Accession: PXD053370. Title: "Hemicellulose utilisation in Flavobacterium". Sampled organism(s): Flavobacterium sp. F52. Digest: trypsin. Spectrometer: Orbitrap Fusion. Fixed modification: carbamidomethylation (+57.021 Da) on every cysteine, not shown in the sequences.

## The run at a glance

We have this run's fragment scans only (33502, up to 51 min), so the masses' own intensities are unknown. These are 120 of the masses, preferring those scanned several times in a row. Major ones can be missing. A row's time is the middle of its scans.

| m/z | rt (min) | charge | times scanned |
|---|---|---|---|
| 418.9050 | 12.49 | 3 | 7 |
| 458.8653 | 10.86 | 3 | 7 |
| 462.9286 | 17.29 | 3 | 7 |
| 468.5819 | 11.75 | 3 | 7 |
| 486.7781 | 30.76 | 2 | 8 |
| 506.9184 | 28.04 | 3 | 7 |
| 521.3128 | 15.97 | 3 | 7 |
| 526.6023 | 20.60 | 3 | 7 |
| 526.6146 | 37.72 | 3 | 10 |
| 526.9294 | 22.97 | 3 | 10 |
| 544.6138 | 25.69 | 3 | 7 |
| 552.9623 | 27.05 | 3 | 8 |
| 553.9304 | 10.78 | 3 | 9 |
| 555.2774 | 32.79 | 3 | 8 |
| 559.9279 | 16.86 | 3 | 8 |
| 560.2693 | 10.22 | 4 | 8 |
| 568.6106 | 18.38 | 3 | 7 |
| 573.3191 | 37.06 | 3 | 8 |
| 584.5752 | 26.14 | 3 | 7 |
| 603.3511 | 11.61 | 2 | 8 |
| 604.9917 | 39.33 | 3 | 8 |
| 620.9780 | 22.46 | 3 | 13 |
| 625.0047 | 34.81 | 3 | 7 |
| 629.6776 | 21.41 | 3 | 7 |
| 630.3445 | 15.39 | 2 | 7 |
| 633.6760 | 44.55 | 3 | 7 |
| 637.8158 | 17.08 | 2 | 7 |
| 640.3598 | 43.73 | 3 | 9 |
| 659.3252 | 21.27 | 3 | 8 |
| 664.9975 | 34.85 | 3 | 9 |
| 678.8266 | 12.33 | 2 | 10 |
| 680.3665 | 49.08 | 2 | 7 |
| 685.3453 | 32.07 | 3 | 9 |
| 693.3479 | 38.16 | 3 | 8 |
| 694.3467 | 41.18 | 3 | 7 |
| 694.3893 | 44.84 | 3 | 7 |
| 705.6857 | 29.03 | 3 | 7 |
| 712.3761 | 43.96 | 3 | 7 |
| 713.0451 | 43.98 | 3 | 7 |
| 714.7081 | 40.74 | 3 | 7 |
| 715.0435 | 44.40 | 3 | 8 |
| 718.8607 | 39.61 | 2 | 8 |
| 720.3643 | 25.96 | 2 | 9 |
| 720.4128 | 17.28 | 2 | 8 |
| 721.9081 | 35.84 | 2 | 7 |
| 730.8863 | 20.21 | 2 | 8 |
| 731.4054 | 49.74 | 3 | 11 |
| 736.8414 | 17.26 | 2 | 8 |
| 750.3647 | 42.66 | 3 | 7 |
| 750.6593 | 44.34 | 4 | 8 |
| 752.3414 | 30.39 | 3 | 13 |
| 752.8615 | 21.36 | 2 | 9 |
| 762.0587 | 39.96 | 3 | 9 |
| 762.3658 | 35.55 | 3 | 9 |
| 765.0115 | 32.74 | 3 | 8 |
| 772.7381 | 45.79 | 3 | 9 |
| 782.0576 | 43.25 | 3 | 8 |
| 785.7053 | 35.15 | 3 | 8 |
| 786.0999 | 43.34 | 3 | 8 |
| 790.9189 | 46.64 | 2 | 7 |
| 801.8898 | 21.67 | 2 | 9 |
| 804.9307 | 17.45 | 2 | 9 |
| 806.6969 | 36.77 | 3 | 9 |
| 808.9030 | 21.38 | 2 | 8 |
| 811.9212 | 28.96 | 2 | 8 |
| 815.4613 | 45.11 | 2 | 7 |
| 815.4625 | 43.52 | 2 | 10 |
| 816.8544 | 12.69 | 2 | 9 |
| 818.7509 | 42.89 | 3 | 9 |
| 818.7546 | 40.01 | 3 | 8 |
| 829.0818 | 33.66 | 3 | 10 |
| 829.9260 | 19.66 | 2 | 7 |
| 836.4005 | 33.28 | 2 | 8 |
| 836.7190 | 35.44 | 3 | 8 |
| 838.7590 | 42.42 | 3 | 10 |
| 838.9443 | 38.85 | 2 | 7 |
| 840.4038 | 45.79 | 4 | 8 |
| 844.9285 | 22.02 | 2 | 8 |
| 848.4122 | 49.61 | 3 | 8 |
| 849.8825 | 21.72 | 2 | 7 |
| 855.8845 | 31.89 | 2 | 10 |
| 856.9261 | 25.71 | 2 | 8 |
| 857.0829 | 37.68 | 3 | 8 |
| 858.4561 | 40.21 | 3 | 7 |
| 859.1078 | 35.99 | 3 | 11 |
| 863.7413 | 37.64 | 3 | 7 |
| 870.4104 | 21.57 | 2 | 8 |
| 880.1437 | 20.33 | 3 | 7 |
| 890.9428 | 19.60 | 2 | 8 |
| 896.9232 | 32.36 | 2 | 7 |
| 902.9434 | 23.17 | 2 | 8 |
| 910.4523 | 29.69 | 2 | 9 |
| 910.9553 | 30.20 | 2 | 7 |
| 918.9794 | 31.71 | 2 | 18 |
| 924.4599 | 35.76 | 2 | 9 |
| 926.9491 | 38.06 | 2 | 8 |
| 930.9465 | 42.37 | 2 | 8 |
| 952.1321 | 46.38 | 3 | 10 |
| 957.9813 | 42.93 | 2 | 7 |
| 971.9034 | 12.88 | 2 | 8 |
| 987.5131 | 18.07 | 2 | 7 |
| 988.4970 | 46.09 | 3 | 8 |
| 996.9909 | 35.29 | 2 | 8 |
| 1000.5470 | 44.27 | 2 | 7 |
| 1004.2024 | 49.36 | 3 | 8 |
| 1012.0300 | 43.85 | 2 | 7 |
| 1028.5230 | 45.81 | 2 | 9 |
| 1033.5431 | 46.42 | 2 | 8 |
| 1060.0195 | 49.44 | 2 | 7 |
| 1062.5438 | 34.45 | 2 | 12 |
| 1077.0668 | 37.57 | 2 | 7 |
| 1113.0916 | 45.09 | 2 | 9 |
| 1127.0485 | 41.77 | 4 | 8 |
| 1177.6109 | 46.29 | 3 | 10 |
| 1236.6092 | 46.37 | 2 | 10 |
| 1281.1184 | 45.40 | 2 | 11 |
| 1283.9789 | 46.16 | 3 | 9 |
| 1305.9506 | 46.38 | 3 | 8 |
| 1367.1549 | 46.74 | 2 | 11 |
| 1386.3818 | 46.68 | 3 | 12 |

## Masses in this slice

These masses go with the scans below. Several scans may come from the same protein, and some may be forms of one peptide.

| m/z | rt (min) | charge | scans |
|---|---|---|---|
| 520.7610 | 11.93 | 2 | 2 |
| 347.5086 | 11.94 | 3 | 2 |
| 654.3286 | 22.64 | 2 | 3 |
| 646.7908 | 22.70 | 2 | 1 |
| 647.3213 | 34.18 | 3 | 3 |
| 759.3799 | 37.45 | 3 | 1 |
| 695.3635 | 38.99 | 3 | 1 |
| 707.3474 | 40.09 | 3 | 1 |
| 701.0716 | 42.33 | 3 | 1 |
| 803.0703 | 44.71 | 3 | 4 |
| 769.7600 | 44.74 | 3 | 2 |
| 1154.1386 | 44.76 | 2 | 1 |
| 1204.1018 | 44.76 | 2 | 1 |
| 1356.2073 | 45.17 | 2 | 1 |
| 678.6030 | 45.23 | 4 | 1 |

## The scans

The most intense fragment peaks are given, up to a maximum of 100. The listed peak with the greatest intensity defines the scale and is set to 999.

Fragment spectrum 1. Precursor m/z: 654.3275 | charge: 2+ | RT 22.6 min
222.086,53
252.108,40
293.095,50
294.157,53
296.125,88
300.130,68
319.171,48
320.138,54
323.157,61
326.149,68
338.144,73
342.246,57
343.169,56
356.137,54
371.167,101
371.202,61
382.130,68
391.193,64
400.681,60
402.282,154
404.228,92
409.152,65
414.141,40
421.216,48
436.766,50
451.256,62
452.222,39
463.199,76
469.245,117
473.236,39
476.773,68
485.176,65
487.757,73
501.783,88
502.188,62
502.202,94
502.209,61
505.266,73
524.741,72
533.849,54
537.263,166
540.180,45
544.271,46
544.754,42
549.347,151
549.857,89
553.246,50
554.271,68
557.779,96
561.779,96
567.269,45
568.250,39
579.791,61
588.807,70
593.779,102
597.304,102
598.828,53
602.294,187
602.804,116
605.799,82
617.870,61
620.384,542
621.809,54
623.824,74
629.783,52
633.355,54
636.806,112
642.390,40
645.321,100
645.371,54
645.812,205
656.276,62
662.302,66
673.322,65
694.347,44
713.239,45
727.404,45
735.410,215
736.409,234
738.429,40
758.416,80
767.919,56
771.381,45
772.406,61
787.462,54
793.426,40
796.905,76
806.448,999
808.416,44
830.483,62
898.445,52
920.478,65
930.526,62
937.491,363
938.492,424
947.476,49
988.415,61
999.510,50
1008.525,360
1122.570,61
First choice: NANAMADAFVKR
Certainty: almost certain, 99%
Runners-up: none close
Source protein: Serine hydroxymethyltransferase (glyA, A0AAC9GLK1, Flavobacterium anhuiense)
Identified fragments: b3 300.130, a4 343.169, b4 371.167, y3 402.282, y8^2+ 469.245, b5-17 485.176, b5 502.209, y4 549.347, b11^2+ 567.269, y11^2+ 597.304, y5 620.384, prec-18^2+ 645.321, prec-17^2+ 645.812, y6 735.410, y7 806.448, y8-17 920.478, y8 937.491, y8 isotope 938.492, b10-17 988.415, y9 1008.525, y10 1122.570

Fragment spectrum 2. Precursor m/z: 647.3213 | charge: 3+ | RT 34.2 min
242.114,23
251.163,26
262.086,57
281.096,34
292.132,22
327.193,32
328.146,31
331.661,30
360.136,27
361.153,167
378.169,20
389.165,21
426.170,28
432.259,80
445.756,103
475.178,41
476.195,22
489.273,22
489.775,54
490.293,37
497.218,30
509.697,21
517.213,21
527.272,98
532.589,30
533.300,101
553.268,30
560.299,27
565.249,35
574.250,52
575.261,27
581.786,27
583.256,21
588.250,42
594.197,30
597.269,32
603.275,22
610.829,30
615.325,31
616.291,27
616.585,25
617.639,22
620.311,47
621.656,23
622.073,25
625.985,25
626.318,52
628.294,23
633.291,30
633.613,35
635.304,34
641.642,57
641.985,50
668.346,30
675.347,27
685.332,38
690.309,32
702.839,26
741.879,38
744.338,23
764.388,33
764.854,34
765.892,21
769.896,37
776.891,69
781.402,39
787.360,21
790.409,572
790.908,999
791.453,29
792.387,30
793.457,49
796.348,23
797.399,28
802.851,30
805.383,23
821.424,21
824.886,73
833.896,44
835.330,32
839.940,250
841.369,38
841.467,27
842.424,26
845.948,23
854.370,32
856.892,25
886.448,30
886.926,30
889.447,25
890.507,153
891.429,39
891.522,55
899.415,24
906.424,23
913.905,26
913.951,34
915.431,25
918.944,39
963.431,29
First choice: NM[Oxidation]VPFDDKSPFITSGIR
Certainty: almost certain, 99%
Runners-up: none close
Source protein: Serine hydroxymethyltransferase (glyA, A0AAC9GLK1, Flavobacterium anhuiense)
Identified fragments: b2 262.086, b3 361.153, y4 432.259, y8^2+ 445.756, internal PFDD 475.178, y9^2+ 489.273, b9-17^2+ 517.213, y14^3+ 527.272, y5 533.300, y15^3+ 560.299, b10-18^2+ 565.249, b10^2+ 574.250, b5-17 588.250, internal PFDDK 603.275, y11^2+ 610.829, prec-64^3+ 625.985, prec-64^3+ isotope 626.318, prec-17^3+ 641.642, y12^2+ 668.346, internal PFDDKS 690.309, y13^2+ 741.879, y14-18^2+ 781.402, y14^2+ 790.409, y14^2+ isotope 790.908, y7 793.457, b7 835.330, y15^2+ 839.940, y8 890.507, b8 963.431

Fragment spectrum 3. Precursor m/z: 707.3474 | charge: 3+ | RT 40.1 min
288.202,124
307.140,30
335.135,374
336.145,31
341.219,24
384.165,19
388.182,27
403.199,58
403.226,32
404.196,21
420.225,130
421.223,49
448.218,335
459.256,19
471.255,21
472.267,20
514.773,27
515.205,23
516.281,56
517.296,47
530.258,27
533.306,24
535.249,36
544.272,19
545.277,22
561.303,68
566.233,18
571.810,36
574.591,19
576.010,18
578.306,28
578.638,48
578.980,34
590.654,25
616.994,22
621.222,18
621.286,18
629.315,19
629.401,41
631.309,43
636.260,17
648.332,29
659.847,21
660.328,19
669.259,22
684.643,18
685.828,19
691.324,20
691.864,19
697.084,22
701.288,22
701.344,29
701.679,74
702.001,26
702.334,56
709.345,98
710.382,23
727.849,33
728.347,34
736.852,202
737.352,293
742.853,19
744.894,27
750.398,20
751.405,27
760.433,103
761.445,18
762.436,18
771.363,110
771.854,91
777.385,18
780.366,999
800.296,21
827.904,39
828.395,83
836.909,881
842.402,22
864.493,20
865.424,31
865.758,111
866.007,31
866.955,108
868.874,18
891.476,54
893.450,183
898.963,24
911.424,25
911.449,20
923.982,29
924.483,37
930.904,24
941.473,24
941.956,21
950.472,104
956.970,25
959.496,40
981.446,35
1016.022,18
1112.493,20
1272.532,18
First choice: GYNIISGGTDNHMMLIDLR
Certainty: almost certain, 99%
Runners-up: none close
Source protein: Serine hydroxymethyltransferase (glyA, A0AAC9GLK1, Flavobacterium anhuiense)
Identified fragments: y2 288.202, a3 307.140, b3 335.135, internal NII 341.219, y3 403.226, a4 420.225, b4 448.218, y8^2+ 514.773, a5 533.306, b5-17 544.272, b5 561.303, y5 629.401, b6-17 631.309, b6 648.332, prec-18^3+ 701.344, y13-18^2+ 727.849, y13-17^2+ 728.347, y13^2+ 736.852, y13^2+ isotope 737.352, y6 760.433, y14-18^2+ 771.363, y14-17^2+ 771.854, y14^2+ 780.366, y15-18^2+ 827.904, y15-17^2+ 828.395, y15^2+ 836.909, y7 891.476, y16^2+ 893.450, y17-18^2+ 941.473, y17-17^2+ 941.956, y17^2+ 950.472

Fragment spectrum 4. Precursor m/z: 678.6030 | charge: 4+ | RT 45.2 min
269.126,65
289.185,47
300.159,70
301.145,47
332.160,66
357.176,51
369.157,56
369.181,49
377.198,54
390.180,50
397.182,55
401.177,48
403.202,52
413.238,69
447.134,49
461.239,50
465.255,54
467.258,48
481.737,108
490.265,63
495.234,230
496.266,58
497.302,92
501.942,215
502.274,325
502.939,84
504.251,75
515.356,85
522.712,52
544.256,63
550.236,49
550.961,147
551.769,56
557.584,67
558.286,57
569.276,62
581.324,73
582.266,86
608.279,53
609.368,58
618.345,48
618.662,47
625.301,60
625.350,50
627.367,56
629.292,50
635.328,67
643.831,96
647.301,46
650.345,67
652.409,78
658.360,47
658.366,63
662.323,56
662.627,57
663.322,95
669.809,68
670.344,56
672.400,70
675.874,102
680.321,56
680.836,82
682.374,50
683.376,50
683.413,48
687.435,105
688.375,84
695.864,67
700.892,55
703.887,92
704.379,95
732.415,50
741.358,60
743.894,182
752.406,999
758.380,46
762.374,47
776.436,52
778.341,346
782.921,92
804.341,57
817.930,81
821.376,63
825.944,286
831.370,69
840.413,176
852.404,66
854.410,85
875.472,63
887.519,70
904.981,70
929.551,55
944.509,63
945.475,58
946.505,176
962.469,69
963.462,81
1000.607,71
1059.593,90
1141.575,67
First choice: MMSSLLDLAVFPGNQGGPLMHIIAAK
Certainty: highly likely, 90%
Runners-up: none close
Source protein: Serine hydroxymethyltransferase (glyA, A0AAC9GLK1, Flavobacterium anhuiense)
Identified fragments: internal PGN 269.126, y3 289.185, internal PGNQ 397.182, internal LDLA 413.238, y9^2+ 497.302, y15^3+ 501.942, y15^3+ isotope 502.274, y5 515.356, b5 550.236, y16^3+ 550.961, y12^2+ 618.345, a6 635.328, y6 652.409, b6 663.322, y14^2+ 703.887, y15-17^2+ 743.894, y15^2+ 752.406, b7 778.341, y16^2+ 825.944, y17^2+ 875.472, b9 962.469

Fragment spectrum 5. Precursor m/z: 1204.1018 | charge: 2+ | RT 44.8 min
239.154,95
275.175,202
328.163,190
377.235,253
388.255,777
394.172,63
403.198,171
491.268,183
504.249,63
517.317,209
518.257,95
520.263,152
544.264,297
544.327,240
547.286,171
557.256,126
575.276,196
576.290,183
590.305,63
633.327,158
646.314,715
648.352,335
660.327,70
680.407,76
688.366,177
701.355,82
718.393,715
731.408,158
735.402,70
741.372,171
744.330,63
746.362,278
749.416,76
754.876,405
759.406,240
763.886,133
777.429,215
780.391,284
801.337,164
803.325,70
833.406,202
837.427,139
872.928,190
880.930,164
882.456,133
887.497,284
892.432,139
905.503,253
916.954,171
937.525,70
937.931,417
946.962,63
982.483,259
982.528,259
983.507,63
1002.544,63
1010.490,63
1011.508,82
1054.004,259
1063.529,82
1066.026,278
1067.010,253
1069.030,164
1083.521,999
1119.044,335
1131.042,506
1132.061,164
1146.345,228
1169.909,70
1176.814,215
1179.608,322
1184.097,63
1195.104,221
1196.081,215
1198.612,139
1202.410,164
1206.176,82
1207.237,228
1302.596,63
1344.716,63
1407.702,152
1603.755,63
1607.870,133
First choice: AVAFGEALKDEFFTYAMQLQK
Certainty: almost certain, 99%
Runners-up: none close
Source protein: Serine hydroxymethyltransferase (glyA, A0AAC9GLK1, Flavobacterium anhuiense)
Identified fragments: y2 275.175, y3 388.255, a6 547.286, b6 575.276, b7 646.314, y6-17 701.355, y6 718.393, a8 731.408, b14-18^2+ 754.876, b8 759.406, b14^2+ 763.886, y14-17^2+ 872.928, b16^2+ 880.930, b9 887.497, y15^2+ 916.954, b17-17^2+ 937.931, y8 982.483, b10 1002.544, b18^2+ 1010.490, b19^2+ 1067.010, y18^2+ 1083.521, y19^2+ 1119.044, b20^2+ 1131.042, prec-18^2+ 1195.104, b13-18 1407.702

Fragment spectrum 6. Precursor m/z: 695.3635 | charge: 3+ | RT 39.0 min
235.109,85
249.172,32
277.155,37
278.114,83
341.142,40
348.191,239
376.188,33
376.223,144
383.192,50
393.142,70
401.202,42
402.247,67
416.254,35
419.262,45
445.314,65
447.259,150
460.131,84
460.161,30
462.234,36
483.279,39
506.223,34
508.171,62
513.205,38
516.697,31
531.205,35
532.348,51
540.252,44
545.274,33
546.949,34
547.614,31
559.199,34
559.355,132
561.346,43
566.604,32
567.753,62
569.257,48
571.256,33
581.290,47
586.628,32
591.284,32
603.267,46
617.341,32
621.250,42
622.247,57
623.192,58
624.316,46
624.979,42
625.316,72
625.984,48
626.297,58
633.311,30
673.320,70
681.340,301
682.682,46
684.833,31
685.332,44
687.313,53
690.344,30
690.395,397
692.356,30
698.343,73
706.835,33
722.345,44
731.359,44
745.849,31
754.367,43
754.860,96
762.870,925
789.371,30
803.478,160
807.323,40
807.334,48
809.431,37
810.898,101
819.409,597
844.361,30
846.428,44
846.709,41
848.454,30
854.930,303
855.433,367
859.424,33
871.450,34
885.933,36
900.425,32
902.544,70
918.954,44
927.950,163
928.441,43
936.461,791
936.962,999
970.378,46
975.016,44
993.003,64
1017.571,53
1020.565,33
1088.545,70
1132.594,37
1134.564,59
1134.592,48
First choice: VIYAIYNDDDVLMNAVKK
Certainty: almost certain, 99%
Runners-up: none close
Source protein: Quinol:cytochrome c oxidoreductase membrane protein (BB050_00974, A0AAC9CXU3, Flavobacterium anhuiense)
Identified fragments: internal YA 235.109, internal IY 277.155, internal YN 278.114, internal IYA 348.191, b3 376.223, internal YND 393.142, y7^2+ 402.247, a4 419.262, y4 445.314, b4 447.259, internal NDDD 460.131, internal AIYN 462.234, internal IYND 506.223, y5 559.355, y11^2+ 624.316, y12^2+ 681.340, y6 690.395, y13^2+ 762.870, y7 803.478, y14-17^2+ 810.898, y14^2+ 819.409, y15^2+ 854.930, y15^2+ isotope 855.433, y8 902.544, y16-17^2+ 927.950, y16^2+ 936.461, y16^2+ isotope 936.962, y17^2+ 993.003, y9 1017.571, y10 1132.594

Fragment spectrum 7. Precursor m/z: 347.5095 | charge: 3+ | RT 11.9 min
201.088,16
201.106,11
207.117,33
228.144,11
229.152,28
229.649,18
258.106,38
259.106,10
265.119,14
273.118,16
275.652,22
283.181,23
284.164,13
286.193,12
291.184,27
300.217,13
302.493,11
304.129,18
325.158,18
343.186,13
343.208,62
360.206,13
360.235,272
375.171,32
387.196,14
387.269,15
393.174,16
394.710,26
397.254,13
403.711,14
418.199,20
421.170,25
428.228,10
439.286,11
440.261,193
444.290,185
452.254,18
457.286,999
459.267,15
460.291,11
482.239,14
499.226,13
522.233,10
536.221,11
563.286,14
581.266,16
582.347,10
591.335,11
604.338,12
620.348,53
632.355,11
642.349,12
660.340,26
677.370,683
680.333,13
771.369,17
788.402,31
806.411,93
First choice: YAEGYPGKR
Certainty: almost certain, 99%
Runners-up: none close
Source protein: Serine hydroxymethyltransferase (glyA, A0AAC9GLK1, Flavobacterium anhuiense)
Identified fragments: internal AE 201.088, internal AEG 258.106, y3-17 343.208, y3 360.235, a4 393.174, y7-18^2+ 394.710, y7^2+ 403.711, b4 421.170, y4-17 440.261, y4 457.286, y5 620.348, y6-17 660.340, y6 677.370, y7-18 788.402, y7 806.411

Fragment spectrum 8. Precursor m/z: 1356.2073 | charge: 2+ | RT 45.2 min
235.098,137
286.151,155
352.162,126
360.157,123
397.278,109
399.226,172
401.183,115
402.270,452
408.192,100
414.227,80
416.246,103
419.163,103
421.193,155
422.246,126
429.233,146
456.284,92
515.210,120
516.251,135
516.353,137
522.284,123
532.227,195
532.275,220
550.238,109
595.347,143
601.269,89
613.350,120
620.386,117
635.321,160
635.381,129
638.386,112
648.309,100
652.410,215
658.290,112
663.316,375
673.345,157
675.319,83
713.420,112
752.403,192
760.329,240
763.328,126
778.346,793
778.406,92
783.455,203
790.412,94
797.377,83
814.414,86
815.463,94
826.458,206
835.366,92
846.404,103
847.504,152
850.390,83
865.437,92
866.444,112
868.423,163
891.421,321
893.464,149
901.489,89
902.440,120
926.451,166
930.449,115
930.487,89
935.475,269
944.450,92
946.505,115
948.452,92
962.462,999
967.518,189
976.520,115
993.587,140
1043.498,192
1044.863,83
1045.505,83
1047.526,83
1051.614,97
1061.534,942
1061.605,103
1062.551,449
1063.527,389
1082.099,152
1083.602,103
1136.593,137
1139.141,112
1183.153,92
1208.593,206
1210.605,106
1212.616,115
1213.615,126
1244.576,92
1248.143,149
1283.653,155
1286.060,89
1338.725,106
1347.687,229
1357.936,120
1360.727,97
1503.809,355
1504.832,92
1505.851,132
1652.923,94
Same neutral mass as scan 4, in a different charge state and at about the same time. Recurring here: that scan's b5, b6, b7, b9, y6 and y15^2+.
First choice: MMSSLLDLAVFPGNQGGPLMHIIAAK
Certainty: highly likely, 90%
Runners-up: none close
Source protein: Serine hydroxymethyltransferase (glyA, A0AAC9GLK1, Flavobacterium anhuiense)
Identified fragments: a2 235.098, y4 402.270, internal SLLD 429.233, b5-18 532.227, b5 550.238, a6 635.321, y6-17 635.381, y6 652.410, b6 663.316, y15^2+ 752.403, b7-18 760.329, b7 778.346, y7 783.455, b8 891.421, b9-18 944.450, b9 962.462, y19^2+ 967.518, y9 993.587, b10 1061.534, b11 1208.593, prec-17^2+ 1347.687, y15 1503.809

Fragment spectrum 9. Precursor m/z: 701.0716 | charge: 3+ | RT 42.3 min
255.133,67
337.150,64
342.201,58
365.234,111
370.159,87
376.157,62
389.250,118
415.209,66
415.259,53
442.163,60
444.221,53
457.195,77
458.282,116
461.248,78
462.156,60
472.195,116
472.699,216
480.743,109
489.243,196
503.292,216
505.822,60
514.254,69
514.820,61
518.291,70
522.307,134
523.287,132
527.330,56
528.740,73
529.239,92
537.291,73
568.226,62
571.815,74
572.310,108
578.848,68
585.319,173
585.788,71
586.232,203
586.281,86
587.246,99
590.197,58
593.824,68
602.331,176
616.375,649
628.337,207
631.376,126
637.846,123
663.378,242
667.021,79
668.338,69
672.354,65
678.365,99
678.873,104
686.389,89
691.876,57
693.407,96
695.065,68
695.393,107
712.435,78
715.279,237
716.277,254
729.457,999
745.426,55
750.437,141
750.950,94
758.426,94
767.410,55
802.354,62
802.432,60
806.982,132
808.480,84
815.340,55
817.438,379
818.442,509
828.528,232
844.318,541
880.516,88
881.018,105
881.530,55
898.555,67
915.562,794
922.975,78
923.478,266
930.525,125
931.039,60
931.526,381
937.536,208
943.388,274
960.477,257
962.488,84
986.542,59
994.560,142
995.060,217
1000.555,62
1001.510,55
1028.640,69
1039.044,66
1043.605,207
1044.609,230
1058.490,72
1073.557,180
First choice: INNFIKDDLLSVLLNNKK
Certainty: almost certain, 99%
Runners-up: none close
Identified fragments: internal DLL 342.201, y6^2+ 365.234, internal NNF 376.157, y3 389.250, y8^2+ 458.282, a4 461.248, b8^2+ 480.743, b4 489.243, y4 503.292, y9-18^2+ 505.822, y9^2+ 514.820, b10-17^2+ 585.319, b10^2+ 593.824, b5 602.331, y5 616.375, b11-18^2+ 628.337, y17^3+ 663.378, b12-17^2+ 678.365, y12^2+ 686.389, prec-18^3+ 695.065, prec-17^3+ 695.393, y6-17 712.435, y6 729.457, y13^2+ 750.437, y14^2+ 806.982, y7 828.528, y15^2+ 880.516, y15^2+ isotope 881.018, y8 915.562, y16^2+ 937.536, b8 960.477, y17^2+ 994.560, y17^2+ isotope 995.060, y9 1028.640, b9 1073.557

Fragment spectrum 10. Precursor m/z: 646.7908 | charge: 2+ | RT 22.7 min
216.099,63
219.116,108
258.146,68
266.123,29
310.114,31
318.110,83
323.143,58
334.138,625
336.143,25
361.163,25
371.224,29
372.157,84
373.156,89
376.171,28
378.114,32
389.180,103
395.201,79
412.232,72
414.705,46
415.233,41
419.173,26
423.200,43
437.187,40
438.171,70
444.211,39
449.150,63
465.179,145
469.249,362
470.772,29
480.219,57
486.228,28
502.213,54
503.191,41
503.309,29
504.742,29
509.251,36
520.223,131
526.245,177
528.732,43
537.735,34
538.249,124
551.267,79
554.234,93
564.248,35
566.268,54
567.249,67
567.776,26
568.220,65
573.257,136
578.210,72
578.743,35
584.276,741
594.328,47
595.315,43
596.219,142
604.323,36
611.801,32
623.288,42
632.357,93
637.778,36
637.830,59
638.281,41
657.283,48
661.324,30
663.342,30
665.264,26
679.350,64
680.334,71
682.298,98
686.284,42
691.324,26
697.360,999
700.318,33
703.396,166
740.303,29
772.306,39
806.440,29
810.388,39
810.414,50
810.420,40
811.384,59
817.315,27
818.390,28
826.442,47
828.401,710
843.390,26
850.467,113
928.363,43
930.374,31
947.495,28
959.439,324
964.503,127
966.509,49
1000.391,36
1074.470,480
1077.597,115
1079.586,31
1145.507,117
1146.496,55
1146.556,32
First choice: FADMMIDGHQK
Certainty: almost certain, 99%
Runners-up: none close
Identified fragments: b2 219.116, y2-17 258.146, internal HQ 266.123, internal DGH 310.114, internal ADM 318.110, internal GHQ 323.143, b3 334.138, internal MMI 376.171, internal DMM 378.114, y3-17 395.201, y3 412.232, y7^2+ 414.705, internal IDGH 423.200, a4 437.187, internal DGHQ 438.171, internal ADMM 449.150, b4 465.179, y4 469.249, y8^2+ 480.219, y9-18^2+ 528.732, y9^2+ 537.735, y10-18^2+ 564.248, y5-18 566.268, y5-17 567.249, a5 568.220, y10^2+ 573.257, b5-18 578.210, y5 584.276, b5 596.219, prec-18^2+ 637.778, prec-17^2+ 638.281, y6-18 679.350, y6-17 680.334, y6 697.360, y7-18 810.388, y7-17 811.384, y7 828.401, y8 959.439, b9-18 1000.391, y9 1074.470, y10 1145.507
Probably mixed in: SQLNFAEDKIK, charge 2, m/z 646.84; its peaks: b2 216.099, y5 632.357, b6 661.324, y6 703.396, y7 850.467, y8 964.503, y9 1077.597

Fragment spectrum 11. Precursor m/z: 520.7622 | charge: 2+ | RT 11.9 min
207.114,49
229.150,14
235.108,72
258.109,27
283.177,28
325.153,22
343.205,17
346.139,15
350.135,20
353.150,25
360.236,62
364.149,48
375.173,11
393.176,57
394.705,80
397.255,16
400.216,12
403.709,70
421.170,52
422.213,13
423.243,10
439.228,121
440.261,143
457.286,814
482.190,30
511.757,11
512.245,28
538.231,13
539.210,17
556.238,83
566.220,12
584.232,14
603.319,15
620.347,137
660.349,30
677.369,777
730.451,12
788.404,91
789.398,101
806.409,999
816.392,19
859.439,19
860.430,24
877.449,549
Same neutral mass as scan 7, in a different charge state and at about the same time. The peaks in common include scan 7's b4, y3, y4, y5, y6, y7 and y7^2+.
First choice: YAEGYPGKR
Certainty: almost certain, 99%
Runners-up: none close
Source protein: Serine hydroxymethyltransferase (glyA, A0AAC9GLK1, Flavobacterium anhuiense)
Identified fragments: a2 207.114, y4^2+ 229.150, b2 235.108, internal AEG 258.109, internal PGK 283.177, y3-17 343.205, b3-18 346.139, internal EGY 350.135, y3 360.236, b3 364.149, a4 393.176, y7-18^2+ 394.705, y7^2+ 403.709, b4 421.170, y8^2+ 439.228, y4-17 440.261, y4 457.286, prec-18^2+ 511.757, prec-17^2+ 512.245, a5 556.238, b5-18 566.220, b5 584.232, y5-17 603.319, y5 620.347, y6-17 660.349, y6 677.369, y7-18 788.404, y7 806.409, y8-18 859.439, y8-17 860.430, y8 877.449

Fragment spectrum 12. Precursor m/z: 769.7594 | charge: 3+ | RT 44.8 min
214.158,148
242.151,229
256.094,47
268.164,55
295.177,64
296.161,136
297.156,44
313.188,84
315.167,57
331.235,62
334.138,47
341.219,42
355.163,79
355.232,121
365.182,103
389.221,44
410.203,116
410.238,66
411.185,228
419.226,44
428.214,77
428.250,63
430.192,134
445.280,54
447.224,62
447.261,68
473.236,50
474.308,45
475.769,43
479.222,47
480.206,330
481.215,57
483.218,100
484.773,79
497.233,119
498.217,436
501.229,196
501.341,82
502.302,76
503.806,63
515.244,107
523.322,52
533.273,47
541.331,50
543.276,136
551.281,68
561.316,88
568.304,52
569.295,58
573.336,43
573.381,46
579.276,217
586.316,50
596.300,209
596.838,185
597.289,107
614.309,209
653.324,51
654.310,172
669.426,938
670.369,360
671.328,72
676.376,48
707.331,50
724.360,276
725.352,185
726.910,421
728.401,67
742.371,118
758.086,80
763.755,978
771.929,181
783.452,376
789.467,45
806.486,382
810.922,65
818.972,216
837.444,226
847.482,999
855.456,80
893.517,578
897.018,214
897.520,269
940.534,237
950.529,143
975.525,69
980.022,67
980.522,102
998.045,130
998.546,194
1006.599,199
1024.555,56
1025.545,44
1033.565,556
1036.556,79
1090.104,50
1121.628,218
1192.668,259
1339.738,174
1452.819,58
First choice: QIADSVGAILFADISHPAGLIAK
Certainty: almost certain, 99%
Runners-up: none close
Source protein: Serine hydroxymethyltransferase (glyA, A0AAC9GLK1, Flavobacterium anhuiense)
Identified fragments: a2 214.158, b2 242.151, b3-18 295.177, b3-17 296.161, b3 313.188, internal SVGA 315.167, y3 331.235, internal FAD 334.138, internal VGAI 341.219, internal GAIL 355.232, b4-18 410.203, b4-17 411.185, b4 428.214, internal AILF 445.280, internal LFAD 447.224, y9^2+ 447.261, b5-18 497.233, b5-17 498.217, y5 501.341, y10^2+ 503.806, b5 515.244, internal PAGLIA 523.322, y11^2+ 561.316, a6 586.316, b6-18 596.300, y12^2+ 596.838, b6-17 597.289, b6 614.309, b7-18 653.324, b7-17 654.310, y7 669.426, y13^2+ 670.369, b7 671.328, b8-18 724.360, b8-17 725.352, y14^2+ 726.910, b8 742.371, prec-18^3+ 763.755, y15^2+ 783.452, y8-17 789.467, y8 806.486, b16-18^2+ 810.922, y16^2+ 818.972, b9-18 837.444, y17^2+ 847.482, b9 855.456, y9 893.517, y18^2+ 897.018, y18^2+ isotope 897.520, y19^2+ 940.534, b10-18 950.529, b20-18^2+ 980.022, b20-17^2+ 980.522, y20^2+ 998.045, y20^2+ isotope 998.546, y10 1006.599, y21-18^2+ 1024.555, y21^2+ 1033.565, b21-18^2+ 1036.556, y22^2+ 1090.104, y11 1121.628, y12 1192.668, y13 1339.738, y14 1452.819

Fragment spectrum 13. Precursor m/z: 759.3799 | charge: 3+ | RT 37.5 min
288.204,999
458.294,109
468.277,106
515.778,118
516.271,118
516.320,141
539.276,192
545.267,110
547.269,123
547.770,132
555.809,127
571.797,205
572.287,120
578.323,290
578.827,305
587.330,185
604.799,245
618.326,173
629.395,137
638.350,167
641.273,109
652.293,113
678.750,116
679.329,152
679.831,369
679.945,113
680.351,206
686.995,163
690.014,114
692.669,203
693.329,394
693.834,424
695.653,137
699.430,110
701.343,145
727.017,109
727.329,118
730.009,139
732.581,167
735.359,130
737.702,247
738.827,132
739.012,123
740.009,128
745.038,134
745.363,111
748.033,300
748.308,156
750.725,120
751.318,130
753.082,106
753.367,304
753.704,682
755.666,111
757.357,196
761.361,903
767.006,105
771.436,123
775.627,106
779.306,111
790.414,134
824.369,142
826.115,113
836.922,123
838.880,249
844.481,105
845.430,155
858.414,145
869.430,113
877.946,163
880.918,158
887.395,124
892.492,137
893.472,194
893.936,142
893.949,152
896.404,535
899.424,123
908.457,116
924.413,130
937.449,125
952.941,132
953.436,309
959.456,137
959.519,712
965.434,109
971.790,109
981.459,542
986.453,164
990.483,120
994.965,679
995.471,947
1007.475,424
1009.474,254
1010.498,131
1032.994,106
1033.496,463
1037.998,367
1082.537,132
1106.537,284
Relative to scan 3, this peptide measures about 156.10 Da heavier. The peaks in common include scan 3's y2, y5 and y15^2+.
First choice: RGYNIISGGTDNHMMLIDLR
Certainty: highly likely, 90%
Runners-up: none close
Source protein: Serine hydroxymethyltransferase (glyA, A0AAC9GLK1, Flavobacterium anhuiense)
Identified fragments: y2 288.204, y4 516.320, y9^2+ 571.797, y5 629.395, y11^2+ 679.831, b13^2+ 693.329, b13^2+ isotope 693.834, prec-18^3+ 753.367, prec-17^3+ 753.704, b15^2+ 824.369, y15^2+ 836.922, b16^2+ 880.918, b17^2+ 937.449, b18-17^2+ 986.453, b18^2+ 994.965, b18^2+ isotope 995.471

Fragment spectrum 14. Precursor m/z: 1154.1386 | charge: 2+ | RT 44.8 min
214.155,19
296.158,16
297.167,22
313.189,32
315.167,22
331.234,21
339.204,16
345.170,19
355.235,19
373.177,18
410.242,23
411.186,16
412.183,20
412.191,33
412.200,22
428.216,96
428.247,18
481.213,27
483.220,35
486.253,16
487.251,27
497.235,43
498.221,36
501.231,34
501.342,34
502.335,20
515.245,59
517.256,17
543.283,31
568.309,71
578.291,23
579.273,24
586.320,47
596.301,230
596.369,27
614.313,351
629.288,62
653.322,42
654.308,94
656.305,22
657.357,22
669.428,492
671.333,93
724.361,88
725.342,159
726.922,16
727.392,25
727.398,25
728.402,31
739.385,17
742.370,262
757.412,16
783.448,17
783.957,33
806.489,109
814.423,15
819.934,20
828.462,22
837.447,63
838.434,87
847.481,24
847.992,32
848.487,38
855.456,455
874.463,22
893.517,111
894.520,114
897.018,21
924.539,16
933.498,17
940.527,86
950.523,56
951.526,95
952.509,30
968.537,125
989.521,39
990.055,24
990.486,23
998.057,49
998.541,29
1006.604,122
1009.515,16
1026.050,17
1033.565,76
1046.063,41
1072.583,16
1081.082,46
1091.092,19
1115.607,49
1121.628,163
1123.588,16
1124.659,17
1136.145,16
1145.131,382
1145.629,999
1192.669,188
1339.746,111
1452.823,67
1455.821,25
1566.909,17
Same neutral mass as scan 12, at another charge and at about the same time. Shared peaks include scan 12's y14, y14^2+, y15^2+, y17^2+, y18^2+, y19^2+, y20^2+ and y21^2+.
First choice: QIADSVGAILFADISHPAGLIAK
Certainty: almost certain, 99%
Runners-up: none close
Source protein: Serine hydroxymethyltransferase (glyA, A0AAC9GLK1, Flavobacterium anhuiense)
Identified fragments: a2 214.155, b3-17 296.158, b3 313.189, internal SVGA 315.167, y3 331.234, internal PAGL 339.204, internal GAIL 355.235, b4-17 411.186, b4 428.216, a5 487.251, b5-18 497.235, b5-17 498.221, y5 501.342, b5 515.245, a6 586.320, b6-18 596.301, b6 614.313, b7-18 653.322, b7-17 654.308, y7 669.428, b7 671.333, b8-18 724.361, b8-17 725.342, y14^2+ 726.922, b8 742.370, y15^2+ 783.448, y8 806.489, b16^2+ 819.934, b9-18 837.447, b9-17 838.434, y17^2+ 847.481, b9 855.456, y9 893.517, y9 isotope 894.520, y18^2+ 897.018, y19^2+ 940.527, b10-18 950.523, b10-17 951.526, b10 968.537, y20-17^2+ 989.521, y20^2+ 998.057, y10 1006.604, y21^2+ 1033.565, b22-17^2+ 1072.583, b22^2+ 1081.082, b11 1115.607, y11 1121.628, prec-18^2+ 1145.131, prec-17^2+ 1145.629, y12 1192.669, y13 1339.746, y14 1452.823

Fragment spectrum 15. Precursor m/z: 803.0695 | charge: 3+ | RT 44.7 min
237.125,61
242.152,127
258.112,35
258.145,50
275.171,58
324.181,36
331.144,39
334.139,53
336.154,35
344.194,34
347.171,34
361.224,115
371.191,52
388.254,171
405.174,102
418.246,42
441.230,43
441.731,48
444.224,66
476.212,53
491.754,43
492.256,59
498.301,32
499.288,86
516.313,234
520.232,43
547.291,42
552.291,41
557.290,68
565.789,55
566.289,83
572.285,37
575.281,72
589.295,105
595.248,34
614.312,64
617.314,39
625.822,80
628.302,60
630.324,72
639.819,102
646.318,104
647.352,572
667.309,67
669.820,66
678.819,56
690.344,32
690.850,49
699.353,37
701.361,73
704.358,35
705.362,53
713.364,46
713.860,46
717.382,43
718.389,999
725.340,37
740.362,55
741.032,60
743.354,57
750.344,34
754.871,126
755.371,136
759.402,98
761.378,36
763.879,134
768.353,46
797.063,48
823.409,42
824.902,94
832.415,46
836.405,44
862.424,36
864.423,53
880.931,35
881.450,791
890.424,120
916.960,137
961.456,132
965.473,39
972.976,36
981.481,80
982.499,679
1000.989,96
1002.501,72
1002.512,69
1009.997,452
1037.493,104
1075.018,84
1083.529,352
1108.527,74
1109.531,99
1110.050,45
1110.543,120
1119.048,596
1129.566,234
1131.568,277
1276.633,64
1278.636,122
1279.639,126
Same neutral mass as scan 5, at another charge and at about the same time. The peaks in common include that scan's b16^2+, y2, y3, y6, y8, y15^2+, y18^2+ and y19^2+.
First choice: AVAFGEALKDEFFTYAMQLQK
Certainty: almost certain, 99%
Runners-up: none close
Source protein: Serine hydroxymethyltransferase (glyA, A0AAC9GLK1, Flavobacterium anhuiense)
Identified fragments: b3 242.152, y2-17 258.145, y2 275.171, y5^2+ 324.181, internal AMQ 331.144, internal FGE 334.139, internal TYA 336.154, internal GEAL 371.191, y3 388.254, internal AFGE 405.174, y7^2+ 441.230, y7^2+ isotope 441.731, internal AMQL 444.224, y8^2+ 491.754, y4-18 498.301, y4-17 499.288, y4 516.313, b11^2+ 566.289, b6 575.281, b7-18 628.302, y5-17 630.324, b12^2+ 639.819, b7 646.318, y5 647.352, y6-17 701.361, b13-18^2+ 704.358, y6 718.389, b14-18^2+ 754.871, b14-17^2+ 755.371, b8 759.402, b14^2+ 763.879, prec-18^3+ 797.063, y13^2+ 824.902, b15-18^2+ 836.405, y7-17 864.423, b16^2+ 880.931, y7 881.450, y15^2+ 916.960, y8-17 965.473, y16-17^2+ 972.976, y16^2+ 981.481, y8 982.499, y17-18^2+ 1000.989, b10 1002.512, y17^2+ 1009.997, y18-17^2+ 1075.018, y18^2+ 1083.529, y19-18^2+ 1110.050, y19-17^2+ 1110.543, y19^2+ 1119.048, y9 1129.566, b11 1131.568, y10 1276.633, b12 1278.636, b12 isotope 1279.639

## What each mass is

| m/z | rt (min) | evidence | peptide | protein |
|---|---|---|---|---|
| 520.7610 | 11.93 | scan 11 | YAEGYPGKR | glyA |
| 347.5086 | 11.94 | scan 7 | YAEGYPGKR | glyA |
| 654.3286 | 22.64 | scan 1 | NANAMADAFVKR | glyA |
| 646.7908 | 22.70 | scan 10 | FADMMIDGHQK | - |
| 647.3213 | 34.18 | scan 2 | NM[Oxidation]VPFDDKSPFITSGIR | glyA |
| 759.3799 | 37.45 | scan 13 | RGYNIISGGTDNHMMLIDLR | glyA |
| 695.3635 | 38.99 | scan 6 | VIYAIYNDDDVLMNAVKK | Quinol:cytochrome c oxidoreductase membrane protein (A0AAC9CXU3) |
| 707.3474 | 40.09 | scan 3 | GYNIISGGTDNHMMLIDLR | glyA |
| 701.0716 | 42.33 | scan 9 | INNFIKDDLLSVLLNNKK | - |
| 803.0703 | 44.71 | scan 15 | AVAFGEALKDEFFTYAMQLQK | glyA |
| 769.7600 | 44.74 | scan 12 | QIADSVGAILFADISHPAGLIAK | glyA |
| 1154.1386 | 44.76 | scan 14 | QIADSVGAILFADISHPAGLIAK | glyA |
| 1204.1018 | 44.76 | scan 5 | AVAFGEALKDEFFTYAMQLQK | glyA |
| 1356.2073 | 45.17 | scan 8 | MMSSLLDLAVFPGNQGGPLMHIIAAK | glyA |
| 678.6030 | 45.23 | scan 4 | MMSSLLDLAVFPGNQGGPLMHIIAAK | glyA |

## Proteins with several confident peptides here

- Scans 1, 2, 3, 4, 5, 7, 8, 11, 12, 13, 14 and 15: 8 peptides of Serine hydroxymethyltransferase (glyA, A0AAC9GLK1, Flavobacterium anhuiense). These scans cover residues 47-55, 181-203, 253-330 and 353-369 of its 424 residues.